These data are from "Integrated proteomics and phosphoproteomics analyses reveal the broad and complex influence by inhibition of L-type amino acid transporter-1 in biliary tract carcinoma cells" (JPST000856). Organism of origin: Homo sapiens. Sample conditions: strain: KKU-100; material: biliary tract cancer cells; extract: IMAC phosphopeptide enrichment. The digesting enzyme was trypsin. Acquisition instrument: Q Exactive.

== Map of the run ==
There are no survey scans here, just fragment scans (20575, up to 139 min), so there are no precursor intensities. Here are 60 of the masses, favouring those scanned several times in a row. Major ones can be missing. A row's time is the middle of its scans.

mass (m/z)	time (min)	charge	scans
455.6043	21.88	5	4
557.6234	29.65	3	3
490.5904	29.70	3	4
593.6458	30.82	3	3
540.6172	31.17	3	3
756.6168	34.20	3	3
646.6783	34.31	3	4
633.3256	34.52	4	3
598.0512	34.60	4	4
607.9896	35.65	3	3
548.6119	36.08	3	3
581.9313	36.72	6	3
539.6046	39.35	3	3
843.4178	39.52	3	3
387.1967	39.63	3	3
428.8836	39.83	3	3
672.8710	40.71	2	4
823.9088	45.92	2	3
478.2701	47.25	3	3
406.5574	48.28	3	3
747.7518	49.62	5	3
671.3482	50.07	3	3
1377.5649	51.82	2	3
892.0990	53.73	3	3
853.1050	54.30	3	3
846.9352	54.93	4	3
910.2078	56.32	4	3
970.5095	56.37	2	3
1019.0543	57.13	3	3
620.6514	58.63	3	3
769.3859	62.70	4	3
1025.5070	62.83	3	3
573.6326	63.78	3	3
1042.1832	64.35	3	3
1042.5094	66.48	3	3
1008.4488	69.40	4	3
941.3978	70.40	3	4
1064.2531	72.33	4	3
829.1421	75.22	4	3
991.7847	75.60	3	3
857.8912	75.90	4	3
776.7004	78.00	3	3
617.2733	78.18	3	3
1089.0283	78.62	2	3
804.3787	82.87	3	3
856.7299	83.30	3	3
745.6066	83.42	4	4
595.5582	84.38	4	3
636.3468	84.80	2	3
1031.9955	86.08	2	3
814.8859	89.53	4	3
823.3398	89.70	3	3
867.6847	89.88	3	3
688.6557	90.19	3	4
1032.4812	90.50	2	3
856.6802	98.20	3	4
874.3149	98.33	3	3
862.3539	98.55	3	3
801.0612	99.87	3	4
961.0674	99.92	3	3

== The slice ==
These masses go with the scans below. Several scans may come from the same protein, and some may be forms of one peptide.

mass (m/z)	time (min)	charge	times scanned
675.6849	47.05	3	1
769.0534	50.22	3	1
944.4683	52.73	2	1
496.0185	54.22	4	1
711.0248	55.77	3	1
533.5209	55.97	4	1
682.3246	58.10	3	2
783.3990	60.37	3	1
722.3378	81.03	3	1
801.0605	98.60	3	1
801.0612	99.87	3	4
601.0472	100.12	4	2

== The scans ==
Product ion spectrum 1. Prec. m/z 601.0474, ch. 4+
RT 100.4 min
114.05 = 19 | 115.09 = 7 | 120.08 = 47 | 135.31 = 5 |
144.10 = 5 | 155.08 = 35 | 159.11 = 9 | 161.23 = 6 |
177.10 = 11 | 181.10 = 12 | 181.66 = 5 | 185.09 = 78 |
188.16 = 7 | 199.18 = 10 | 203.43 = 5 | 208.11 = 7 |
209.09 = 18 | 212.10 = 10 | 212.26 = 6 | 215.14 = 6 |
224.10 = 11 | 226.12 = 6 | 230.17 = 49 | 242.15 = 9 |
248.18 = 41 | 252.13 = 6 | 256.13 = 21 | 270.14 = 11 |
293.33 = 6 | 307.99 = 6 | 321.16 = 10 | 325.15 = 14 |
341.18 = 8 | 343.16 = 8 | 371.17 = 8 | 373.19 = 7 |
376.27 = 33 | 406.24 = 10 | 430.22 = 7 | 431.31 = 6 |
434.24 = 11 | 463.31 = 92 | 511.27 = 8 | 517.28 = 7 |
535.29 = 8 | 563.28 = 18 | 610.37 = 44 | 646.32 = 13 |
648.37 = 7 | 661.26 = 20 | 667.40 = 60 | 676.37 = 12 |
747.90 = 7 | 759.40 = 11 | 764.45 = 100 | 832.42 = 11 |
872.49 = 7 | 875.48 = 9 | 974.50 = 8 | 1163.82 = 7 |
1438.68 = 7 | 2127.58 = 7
Possible peptides:
1) (ac)-AAASVT(ph)PPGS(ph)LELLQPGFSK(tmt), probability 0.70
2) (ac)-AAAS(ph)VT(ph)PPGSLELLQPGFSK(tmt), probability 0.15
3) none of these, probability 0.15
Same sequence; the site is what is uncertain.
Matched peaks (top candidate): 114.05: b1, 120.08: imm. F, 155.08: PG internal, 185.09: b2, 226.12: QP internal, 230.17: intact tag, 242.15: LQ internal, 252.13: PPG internal, 256.13: b3, 325.15: b4-H2O, 343.16: b4, 376.27: y1, 463.31: y2, 610.37: y3, 661.26: PPGS(ph)LE internal, 667.40: y4, 764.45: y5, 875.48: y6-NH3

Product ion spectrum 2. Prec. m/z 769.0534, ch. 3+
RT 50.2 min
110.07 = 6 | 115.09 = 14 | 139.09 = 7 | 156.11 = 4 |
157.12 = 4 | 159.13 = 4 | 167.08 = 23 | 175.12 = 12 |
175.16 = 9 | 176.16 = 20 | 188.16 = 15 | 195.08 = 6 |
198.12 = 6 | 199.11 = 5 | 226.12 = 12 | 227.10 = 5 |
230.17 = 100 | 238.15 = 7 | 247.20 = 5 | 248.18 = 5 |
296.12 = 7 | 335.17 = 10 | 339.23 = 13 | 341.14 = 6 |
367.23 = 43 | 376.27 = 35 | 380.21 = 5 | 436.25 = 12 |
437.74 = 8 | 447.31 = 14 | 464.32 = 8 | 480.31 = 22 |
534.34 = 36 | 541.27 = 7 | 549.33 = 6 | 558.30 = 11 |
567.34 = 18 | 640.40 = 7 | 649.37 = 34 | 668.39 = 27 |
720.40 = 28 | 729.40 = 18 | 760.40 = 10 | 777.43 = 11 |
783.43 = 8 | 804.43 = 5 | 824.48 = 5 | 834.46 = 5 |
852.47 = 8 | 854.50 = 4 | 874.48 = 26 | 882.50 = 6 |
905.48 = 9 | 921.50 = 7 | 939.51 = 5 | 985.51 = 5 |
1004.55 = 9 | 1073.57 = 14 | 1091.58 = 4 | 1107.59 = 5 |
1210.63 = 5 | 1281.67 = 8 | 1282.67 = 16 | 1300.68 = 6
Possible peptides:
1) (tmt)-HLSTPSSVS(ph)PEPQDSAK(tmt), probability 0.95
Matched peaks: 110.07: imm. H, 198.12: PQ-CO internal, 199.11: TP internal, 226.12: PQ internal, 227.10: PE internal, 230.17: intact tag, 339.23: a1, 341.14: PQD internal, 367.23: b1, 376.27: y1, 380.21: y5-H2O^2+, 437.74: y6^2+, 447.31: y2, 480.31: b2, 534.34: y3, 549.33: b3-H2O, 567.34: b3, 640.40: a4, 649.37: y4, 668.39: b4, 760.40: y5-NH3, 777.43: y5, 824.48: a6, 834.46: b6-H2O, 852.47: b6, 874.48: y6, 921.50: b7-H2O, 939.51: b7, 985.51: y7-H2O, 1107.59: b9-H3PO4

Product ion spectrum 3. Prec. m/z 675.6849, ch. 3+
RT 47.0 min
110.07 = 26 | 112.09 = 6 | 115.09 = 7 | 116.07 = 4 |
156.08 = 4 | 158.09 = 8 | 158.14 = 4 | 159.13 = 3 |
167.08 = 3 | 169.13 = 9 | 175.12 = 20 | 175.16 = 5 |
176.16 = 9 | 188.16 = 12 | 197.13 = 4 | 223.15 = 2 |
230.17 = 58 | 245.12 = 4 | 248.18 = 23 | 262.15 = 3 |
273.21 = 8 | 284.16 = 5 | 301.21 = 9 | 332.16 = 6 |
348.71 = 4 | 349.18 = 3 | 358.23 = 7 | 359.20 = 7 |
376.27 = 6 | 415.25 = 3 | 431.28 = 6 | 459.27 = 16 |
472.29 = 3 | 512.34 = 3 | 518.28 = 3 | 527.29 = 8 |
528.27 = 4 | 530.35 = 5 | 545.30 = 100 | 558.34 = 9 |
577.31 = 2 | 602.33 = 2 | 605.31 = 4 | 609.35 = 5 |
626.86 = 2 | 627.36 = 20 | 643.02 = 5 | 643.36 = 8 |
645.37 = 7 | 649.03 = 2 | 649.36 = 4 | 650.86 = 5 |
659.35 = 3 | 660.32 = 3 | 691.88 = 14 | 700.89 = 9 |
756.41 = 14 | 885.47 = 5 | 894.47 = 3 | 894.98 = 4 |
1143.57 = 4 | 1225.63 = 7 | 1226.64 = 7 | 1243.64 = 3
Possible peptides:
1) (tmt)-AGTVS(ph)PGK(tmt)EDPVSSR, probability 0.99
Matched peaks: 112.09: imm. R-NH3, 158.09: y1-NH3, 169.13: PV-CO internal, 175.12: y1, 197.13: PV internal, 230.17: intact tag, 245.12: y2-NH3, 262.15: y2, 273.21: a1, 284.16: PVS internal, 301.21: b1, 332.16: y3-NH3, 349.18: y3, 358.23: b2, 431.28: a3, 459.27: b3, 512.34: PGK(tmt) internal, 527.29: y5-H2O, 528.27: y5-NH3, 530.35: a4, 545.30: y5, 558.34: b4, 602.33: y9^2+, 627.36: b5-H3PO4, 643.02: p-H3PO4^3+, 643.36: p-H3PO4^3+ isotope, 650.86: y10^2+, 659.35: GK(tmt)ED internal, 660.32: y6, 691.88: b10-H3PO4^2+, 756.41: PGK(tmt)ED internal

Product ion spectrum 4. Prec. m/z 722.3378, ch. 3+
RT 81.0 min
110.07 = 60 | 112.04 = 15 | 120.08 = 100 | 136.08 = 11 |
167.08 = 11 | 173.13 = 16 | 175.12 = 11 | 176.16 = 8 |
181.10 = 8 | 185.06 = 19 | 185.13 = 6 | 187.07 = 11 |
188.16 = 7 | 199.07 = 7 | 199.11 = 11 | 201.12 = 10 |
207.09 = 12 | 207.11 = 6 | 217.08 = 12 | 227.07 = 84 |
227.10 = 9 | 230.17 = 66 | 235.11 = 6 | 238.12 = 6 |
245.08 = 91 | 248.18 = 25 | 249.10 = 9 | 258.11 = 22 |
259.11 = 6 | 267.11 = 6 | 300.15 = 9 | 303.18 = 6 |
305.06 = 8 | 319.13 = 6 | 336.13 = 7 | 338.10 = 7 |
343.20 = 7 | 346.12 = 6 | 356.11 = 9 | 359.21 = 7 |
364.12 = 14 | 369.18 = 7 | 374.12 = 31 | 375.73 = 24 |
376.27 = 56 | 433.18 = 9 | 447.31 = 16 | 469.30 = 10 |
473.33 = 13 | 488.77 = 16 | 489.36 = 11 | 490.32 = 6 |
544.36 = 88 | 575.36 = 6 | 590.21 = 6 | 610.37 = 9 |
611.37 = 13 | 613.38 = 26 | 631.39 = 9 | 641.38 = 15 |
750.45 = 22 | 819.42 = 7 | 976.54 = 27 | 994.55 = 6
Possible peptides:
1) (ac)-SDEFSLADALPEHS(ph)PAK(tmt), probability 0.99
Matched peaks: 110.07: imm. H, 120.08: imm. F, 173.13: SL-CO internal, 185.13: LA internal, 187.07: AD internal, 199.11: PE-CO internal, 201.12: SL internal, 207.11: FS-CO internal, 217.08: a2, 227.07: b2-H2O, 227.10: PE internal, 230.17: intact tag, 235.11: FS internal, 245.08: b2, 249.10: EH-H2O internal, 258.11: ADA internal, 267.11: EH internal, 300.15: LAD internal, 305.06: HS(ph) internal, 346.12: a3, 356.11: b3-H2O, 374.12: b3, 375.73: y5-H3PO4^2+, 376.27: y1, 447.31: y2, 488.77: y7-H3PO4^2+, 544.36: y3, 590.21: b5-H2O, 613.38: y4-H3PO4, 750.45: y5-H3PO4, 976.54: y7-H3PO4

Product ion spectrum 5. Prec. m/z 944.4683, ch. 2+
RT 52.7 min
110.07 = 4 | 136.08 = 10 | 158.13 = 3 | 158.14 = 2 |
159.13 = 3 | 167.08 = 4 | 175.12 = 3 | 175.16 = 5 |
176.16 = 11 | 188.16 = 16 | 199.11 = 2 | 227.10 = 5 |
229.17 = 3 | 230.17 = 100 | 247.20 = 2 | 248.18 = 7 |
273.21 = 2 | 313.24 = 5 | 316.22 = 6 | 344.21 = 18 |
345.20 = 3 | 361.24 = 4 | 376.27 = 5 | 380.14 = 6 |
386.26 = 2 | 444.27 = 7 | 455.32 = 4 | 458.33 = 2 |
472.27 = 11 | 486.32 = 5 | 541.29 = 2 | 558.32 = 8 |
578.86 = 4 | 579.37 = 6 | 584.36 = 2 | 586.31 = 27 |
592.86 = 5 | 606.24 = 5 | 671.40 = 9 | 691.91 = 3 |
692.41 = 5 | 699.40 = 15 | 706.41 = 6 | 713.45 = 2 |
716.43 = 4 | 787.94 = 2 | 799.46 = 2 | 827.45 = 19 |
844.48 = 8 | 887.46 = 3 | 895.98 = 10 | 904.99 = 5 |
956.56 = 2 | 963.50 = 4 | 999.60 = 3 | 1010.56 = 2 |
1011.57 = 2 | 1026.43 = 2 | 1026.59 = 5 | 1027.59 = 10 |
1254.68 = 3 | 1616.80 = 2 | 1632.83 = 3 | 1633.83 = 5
Possible peptides:
1) (tmt)-NQNIQK(tmt)PEYS(ph)E, probability 0.98
Matched peaks: 136.08: imm. Y, 230.17: intact tag, 316.22: a1, 344.21: b1, 380.14: y3-H3PO4, 444.27: a2, 472.27: b2, 558.32: a3, 584.36: K(tmt)PE internal, 586.31: b3, 592.86: b6^2+, 606.24: y5-H3PO4, 671.40: a4, 699.40: b4, 713.45: NIQK(tmt) internal, 799.46: a5, 827.45: b5, 963.50: y6-H3PO4

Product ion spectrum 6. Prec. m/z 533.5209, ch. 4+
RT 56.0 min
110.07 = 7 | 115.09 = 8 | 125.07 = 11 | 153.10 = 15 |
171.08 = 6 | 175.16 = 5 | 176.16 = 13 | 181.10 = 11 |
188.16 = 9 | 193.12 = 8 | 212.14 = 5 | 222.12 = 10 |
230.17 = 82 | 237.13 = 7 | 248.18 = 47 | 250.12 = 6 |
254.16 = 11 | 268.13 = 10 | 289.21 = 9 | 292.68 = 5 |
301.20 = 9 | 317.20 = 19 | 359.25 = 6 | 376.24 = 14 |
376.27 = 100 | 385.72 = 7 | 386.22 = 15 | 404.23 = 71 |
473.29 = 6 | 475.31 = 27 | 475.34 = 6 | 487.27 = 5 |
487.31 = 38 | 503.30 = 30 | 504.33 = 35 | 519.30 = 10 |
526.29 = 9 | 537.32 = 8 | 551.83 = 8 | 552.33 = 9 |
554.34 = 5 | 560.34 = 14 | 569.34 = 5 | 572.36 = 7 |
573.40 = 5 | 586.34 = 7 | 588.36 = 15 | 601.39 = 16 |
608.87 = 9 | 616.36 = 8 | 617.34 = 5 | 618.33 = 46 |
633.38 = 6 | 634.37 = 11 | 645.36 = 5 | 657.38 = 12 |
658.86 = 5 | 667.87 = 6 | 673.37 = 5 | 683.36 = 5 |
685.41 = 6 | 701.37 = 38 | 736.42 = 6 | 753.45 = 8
Possible peptides:
1) (tmt)-SSVDT(ph)PPRLST(ph)PQK(tmt), probability 0.65
2) (tmt)-SSVDT(ph)PPRLS(ph)TPQK(tmt), probability 0.30
Same sequence; the site is what is uncertain.
Matched peaks (top candidate): 230.17: intact tag, 254.16: PR internal, 289.21: a1, 292.68: y3-NH3^2+, 301.20: y3^2+, 317.20: b1, 359.25: y1-NH3, 376.24: a2, 376.27: y1, 386.22: b2-H2O, 404.23: b2, 475.31: a3, 487.31: y2-NH3, 503.30: b3, 504.33: y2, 526.29: b8-H3PO4^2+, 601.39: y3, 618.33: b4, 701.37: b5-H3PO4

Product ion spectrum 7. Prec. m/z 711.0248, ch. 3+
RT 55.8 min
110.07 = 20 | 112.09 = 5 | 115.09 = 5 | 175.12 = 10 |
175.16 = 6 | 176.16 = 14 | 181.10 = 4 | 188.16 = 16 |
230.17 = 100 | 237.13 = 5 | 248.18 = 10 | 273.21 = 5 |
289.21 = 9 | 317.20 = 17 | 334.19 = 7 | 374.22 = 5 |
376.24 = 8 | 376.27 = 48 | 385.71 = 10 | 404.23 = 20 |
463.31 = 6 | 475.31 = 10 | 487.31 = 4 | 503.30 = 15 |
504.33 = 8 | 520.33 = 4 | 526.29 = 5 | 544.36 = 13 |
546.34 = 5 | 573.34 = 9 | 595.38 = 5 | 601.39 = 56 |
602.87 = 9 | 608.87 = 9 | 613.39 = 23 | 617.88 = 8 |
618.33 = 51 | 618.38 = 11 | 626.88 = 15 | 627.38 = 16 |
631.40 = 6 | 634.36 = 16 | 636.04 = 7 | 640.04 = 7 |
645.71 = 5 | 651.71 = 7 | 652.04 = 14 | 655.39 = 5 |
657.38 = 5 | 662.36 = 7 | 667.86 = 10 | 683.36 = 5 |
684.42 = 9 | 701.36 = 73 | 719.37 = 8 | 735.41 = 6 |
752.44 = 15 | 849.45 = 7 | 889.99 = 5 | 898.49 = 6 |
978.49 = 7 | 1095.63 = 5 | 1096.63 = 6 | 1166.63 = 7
Possible peptides:
1) (tmt)-SSVDT(ph)PPRLST(ph)PQK(tmt), probability 0.80
2) (tmt)-SSVDTPPRLS(ph)T(ph)PQK(tmt), probability 0.10
3) (tmt)-SSVDT(ph)PPRLS(ph)TPQK(tmt), probability 0.10
Same sequence; the site is what is uncertain.
Matched peaks (top candidate): 112.09: imm. R-NH3, 230.17: intact tag, 289.21: a1, 317.20: b1, 376.24: a2, 376.27: y1, 404.23: b2, 475.31: a3, 487.31: y2-NH3, 503.30: b3, 504.33: y2, 526.29: b8-H3PO4^2+, 601.39: y3, 617.88: y9-H3PO4^2+, 618.33: b4, 618.38: y9-H3PO4^2+ isotope, 684.42: y4-H3PO4, 701.36: b5-H3PO4

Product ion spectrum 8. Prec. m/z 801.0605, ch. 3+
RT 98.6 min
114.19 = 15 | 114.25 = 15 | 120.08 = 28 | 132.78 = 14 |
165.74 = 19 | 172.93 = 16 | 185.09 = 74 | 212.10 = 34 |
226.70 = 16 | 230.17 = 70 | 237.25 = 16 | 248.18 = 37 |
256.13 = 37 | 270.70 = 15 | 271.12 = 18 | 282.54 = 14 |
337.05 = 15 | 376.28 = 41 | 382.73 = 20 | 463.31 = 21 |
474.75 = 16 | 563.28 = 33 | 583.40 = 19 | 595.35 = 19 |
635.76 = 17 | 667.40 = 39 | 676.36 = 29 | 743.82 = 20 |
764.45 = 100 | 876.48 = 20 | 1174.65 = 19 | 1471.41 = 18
Possible peptides:
1) (ac)-AAASVT(ph)PPGS(ph)LELLQPGFSK(tmt), probability 0.60
2) (ac)-AAAS(ph)VT(ph)PPGSLELLQPGFSK(tmt), probability 0.25
3) none of these, probability 0.15
Same sequence; the site is what is uncertain.
Matched peaks (top candidate): 120.08: imm. F, 185.09: b2, 230.17: intact tag, 256.13: b3, 376.28: y1, 382.73: y5^2+, 463.31: y2, 667.40: y4, 764.45: y5

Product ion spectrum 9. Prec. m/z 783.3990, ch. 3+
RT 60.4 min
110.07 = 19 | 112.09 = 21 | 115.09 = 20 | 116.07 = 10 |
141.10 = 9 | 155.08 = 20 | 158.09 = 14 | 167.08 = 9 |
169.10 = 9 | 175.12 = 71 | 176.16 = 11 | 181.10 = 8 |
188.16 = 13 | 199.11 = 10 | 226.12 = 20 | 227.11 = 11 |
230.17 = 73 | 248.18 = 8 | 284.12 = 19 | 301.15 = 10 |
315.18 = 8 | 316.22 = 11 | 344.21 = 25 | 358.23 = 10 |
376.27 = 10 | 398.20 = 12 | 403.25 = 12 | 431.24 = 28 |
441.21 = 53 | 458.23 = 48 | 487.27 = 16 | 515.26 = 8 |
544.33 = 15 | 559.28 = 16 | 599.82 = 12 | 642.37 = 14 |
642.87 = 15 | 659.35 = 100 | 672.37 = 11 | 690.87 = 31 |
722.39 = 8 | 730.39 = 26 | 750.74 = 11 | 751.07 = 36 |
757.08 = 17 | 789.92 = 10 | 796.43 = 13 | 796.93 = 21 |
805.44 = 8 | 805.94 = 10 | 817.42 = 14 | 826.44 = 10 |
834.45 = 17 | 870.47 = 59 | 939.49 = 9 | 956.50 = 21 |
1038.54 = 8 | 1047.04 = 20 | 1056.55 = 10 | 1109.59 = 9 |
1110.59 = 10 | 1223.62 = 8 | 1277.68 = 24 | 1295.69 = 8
Possible peptides:
1) (tmt)-NSLDASRPAGLS(ph)PTLTPGER, probability 0.99
Matched peaks: 112.09: imm. R-NH3, 141.10: PA-CO internal, 155.08: PG internal, 158.09: y1-NH3, 169.10: PA internal, 175.12: y1, 181.10: y3^2+, 199.11: PT internal, 226.12: PAG internal, 230.17: intact tag, 284.12: PGE internal, 315.18: ASR internal, 316.22: a1, 344.21: b1, 403.25: a2, 431.24: b2, 441.21: y4-NH3, 458.23: y4, 487.27: b7^2+, 544.33: b3, 559.28: y5, 599.82: b10^2+, 659.35: b4, 672.37: y6, 690.87: b12-H3PO4^2+, 730.39: b5, 750.74: p-H3PO4^3+, 789.92: b14-H3PO4^2+, 796.43: y16-H3PO4^2+, 796.93: y16-H3PO4^2+ isotope, 817.42: b6, 870.47: y8, 939.49: y9-H3PO4, 956.50: b7-NH3, 1109.59: y11-H3PO4, 1110.59: y11-H3PO4 isotope, 1277.68: y13-H3PO4

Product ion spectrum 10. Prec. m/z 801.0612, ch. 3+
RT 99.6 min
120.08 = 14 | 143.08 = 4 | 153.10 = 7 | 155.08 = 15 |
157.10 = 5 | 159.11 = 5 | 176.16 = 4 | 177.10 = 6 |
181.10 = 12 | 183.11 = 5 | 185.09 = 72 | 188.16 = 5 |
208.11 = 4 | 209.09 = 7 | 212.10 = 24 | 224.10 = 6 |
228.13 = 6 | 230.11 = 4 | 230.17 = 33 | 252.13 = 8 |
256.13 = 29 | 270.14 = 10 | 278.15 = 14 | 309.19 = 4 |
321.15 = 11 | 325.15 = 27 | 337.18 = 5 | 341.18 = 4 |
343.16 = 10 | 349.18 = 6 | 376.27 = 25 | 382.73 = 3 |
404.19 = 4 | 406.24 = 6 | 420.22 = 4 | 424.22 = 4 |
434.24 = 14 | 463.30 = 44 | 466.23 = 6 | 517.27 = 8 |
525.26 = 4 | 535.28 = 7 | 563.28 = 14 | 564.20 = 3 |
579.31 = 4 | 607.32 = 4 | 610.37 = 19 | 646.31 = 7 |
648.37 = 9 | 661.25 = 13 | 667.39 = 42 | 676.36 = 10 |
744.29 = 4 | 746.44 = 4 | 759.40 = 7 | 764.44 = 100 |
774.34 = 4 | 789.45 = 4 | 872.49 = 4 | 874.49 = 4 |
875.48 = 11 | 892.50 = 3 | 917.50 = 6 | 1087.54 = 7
Possible peptides:
1) (ac)-AAASVT(ph)PPGS(ph)LELLQPGFSK(tmt), probability 0.95
Matched peaks: 120.08: imm. F, 143.08: AA internal, 155.08: PG internal, 157.10: a2, 185.09: b2, 212.10: AAS-H2O internal, 228.13: a3, 230.11: AAS internal, 230.17: intact tag, 252.13: PPG internal, 256.13: b3, 325.15: b4-H2O, 343.16: b4, 376.27: y1, 382.73: y5^2+, 424.22: b5-H2O, 463.30: y2, 525.26: b6-H3PO4, 564.20: PGS(ph)LE internal, 610.37: y3, 661.25: PPGS(ph)LE internal, 667.39: y4, 746.44: y5-H2O, 764.44: y5, 874.49: y6-H2O, 875.48: y6-NH3, 892.50: y6

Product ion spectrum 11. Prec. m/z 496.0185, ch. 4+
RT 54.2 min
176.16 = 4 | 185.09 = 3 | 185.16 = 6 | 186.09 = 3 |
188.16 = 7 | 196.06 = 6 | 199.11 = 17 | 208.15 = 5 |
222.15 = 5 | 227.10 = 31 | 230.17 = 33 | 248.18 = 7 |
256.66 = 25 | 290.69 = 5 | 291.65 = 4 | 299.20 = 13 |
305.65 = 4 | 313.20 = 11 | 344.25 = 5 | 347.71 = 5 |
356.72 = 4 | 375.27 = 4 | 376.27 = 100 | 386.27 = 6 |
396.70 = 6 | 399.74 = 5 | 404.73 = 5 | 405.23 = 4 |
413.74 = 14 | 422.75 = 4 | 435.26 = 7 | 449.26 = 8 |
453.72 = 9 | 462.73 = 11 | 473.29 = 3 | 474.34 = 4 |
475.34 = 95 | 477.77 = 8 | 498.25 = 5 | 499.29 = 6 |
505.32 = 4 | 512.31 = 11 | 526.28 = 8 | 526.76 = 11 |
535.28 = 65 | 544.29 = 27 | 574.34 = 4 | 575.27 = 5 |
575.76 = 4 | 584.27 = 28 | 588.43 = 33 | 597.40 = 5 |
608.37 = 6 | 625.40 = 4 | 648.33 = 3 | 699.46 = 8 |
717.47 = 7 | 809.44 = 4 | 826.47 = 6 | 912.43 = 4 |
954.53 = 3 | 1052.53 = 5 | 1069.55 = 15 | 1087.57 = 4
Possible peptides:
1) (tmt)-RGS(ph)LSNAGDPEIVK(tmt), probability 0.99
Matched peaks: 186.09: NA internal, 199.11: PE-CO internal, 222.15: b2^2+, 227.10: PE internal, 230.17: intact tag, 256.66: b3-H3PO4^2+, 305.65: b3^2+, 313.20: b4-H3PO4^2+, 356.72: b5-H3PO4^2+, 376.27: y1, 386.27: b1, 396.70: b5-H2O^2+, 413.74: b6-H3PO4^2+, 449.26: b7-H3PO4^2+, 453.72: b6-H2O^2+, 462.73: b6^2+, 475.34: y2, 477.77: b8-H3PO4^2+, 498.25: b7^2+, 512.31: b3-H3PO4, 535.28: b9-H3PO4^2+, 575.27: b9-H2O^2+, 575.76: b9-NH3^2+, 584.27: b9^2+, 588.43: y3, 625.40: b4-H3PO4, 648.33: b11-H3PO4^2+, 699.46: y4-H2O, 717.47: y4, 826.47: b6-H3PO4, 954.53: b8-H3PO4, 1069.55: b9-H3PO4

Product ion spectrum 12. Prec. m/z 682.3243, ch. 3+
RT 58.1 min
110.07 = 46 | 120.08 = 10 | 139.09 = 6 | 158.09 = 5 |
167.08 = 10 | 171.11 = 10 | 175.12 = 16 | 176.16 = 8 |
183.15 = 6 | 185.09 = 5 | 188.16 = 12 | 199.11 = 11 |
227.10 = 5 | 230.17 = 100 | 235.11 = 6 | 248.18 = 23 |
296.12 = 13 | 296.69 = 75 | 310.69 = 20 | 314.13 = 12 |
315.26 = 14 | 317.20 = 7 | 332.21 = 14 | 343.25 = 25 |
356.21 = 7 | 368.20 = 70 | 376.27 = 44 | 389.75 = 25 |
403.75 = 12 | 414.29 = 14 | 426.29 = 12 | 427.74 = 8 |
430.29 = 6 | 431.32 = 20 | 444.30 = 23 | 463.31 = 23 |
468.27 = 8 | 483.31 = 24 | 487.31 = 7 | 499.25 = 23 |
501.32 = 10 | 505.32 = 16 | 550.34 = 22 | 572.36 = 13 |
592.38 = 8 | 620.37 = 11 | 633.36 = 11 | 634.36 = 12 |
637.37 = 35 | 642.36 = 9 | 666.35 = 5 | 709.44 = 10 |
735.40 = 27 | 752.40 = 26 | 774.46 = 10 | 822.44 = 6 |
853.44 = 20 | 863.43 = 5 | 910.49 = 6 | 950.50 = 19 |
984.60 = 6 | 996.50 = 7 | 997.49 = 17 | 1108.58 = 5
Possible peptides:
1) (tmt)-IAS(ph)HDFDPTDSSSK(tmt), probability 0.99
Matched peaks: 110.07: imm. H, 120.08: imm. F, 171.11: PT-CO internal, 199.11: PT internal, 230.17: intact tag, 296.12: DPT-H2O internal, 310.69: b4-H3PO4^2+, 314.13: DPT internal, 315.26: a1, 343.25: b1, 368.20: b5-H3PO4^2+, 376.27: y1, 414.29: b2, 463.31: y2, 483.31: b3-H3PO4, 499.25: b7-H3PO4^2+, 550.34: y3, 620.37: b4-H3PO4, 637.37: y4, 735.40: b5-H3PO4, 752.40: y5, 853.44: y6, 950.50: y7, 997.49: b7-H3PO4

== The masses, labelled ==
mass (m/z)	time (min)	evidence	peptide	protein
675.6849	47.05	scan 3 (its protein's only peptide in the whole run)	(tmt)-AGTVS(ph)PGK(tmt)EDPVSSR	GPRIN1 (rests on one peptide)
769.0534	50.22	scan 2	(tmt)-HLSTPSSVS(ph)PEPQDSAK(tmt)	ARHGEF12
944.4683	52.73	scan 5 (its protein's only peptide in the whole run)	(tmt)-NQNIQK(tmt)PEYS(ph)E	MGME1 (rests on one peptide)
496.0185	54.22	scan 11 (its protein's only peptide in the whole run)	(tmt)-RGS(ph)LSNAGDPEIVK(tmt)	NRDC (rests on one peptide)
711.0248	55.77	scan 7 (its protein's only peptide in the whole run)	(tmt)-SSVDT(ph)PPRLST(ph)PQK(tmt) (site uncertain)	MSL1 (rests on one peptide)
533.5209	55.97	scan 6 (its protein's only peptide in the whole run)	(tmt)-SSVDT(ph)PPRLST(ph)PQK(tmt) (site uncertain)	MSL1 (rests on one peptide)
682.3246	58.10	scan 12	(tmt)-IAS(ph)HDFDPTDSSSK(tmt)	ARHGEF12
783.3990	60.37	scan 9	(tmt)-NSLDASRPAGLS(ph)PTLTPGER	VGLL4
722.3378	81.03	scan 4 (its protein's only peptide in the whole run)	(ac)-SDEFSLADALPEHS(ph)PAK(tmt)	MAPK1IP1L (rests on one peptide)
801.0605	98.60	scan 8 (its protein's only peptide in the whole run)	(ac)-AAASVT(ph)PPGS(ph)LELLQPGFSK(tmt) (site uncertain)	TRAF2 (rests on one peptide)
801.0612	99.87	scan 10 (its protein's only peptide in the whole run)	(ac)-AAASVT(ph)PPGS(ph)LELLQPGFSK(tmt)	TRAF2 (rests on one peptide)
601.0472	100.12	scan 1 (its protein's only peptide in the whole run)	(ac)-AAASVT(ph)PPGS(ph)LELLQPGFSK(tmt) (site uncertain)	TRAF2 (rests on one peptide)

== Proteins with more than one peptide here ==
- Scans 2 and 12: 2 peptides of Rho guanine nucleotide exchange factor 12 (ARHGEF12, Q9NZN5). These scans cover residues 39-52 and 629-645 of its 1544 residues.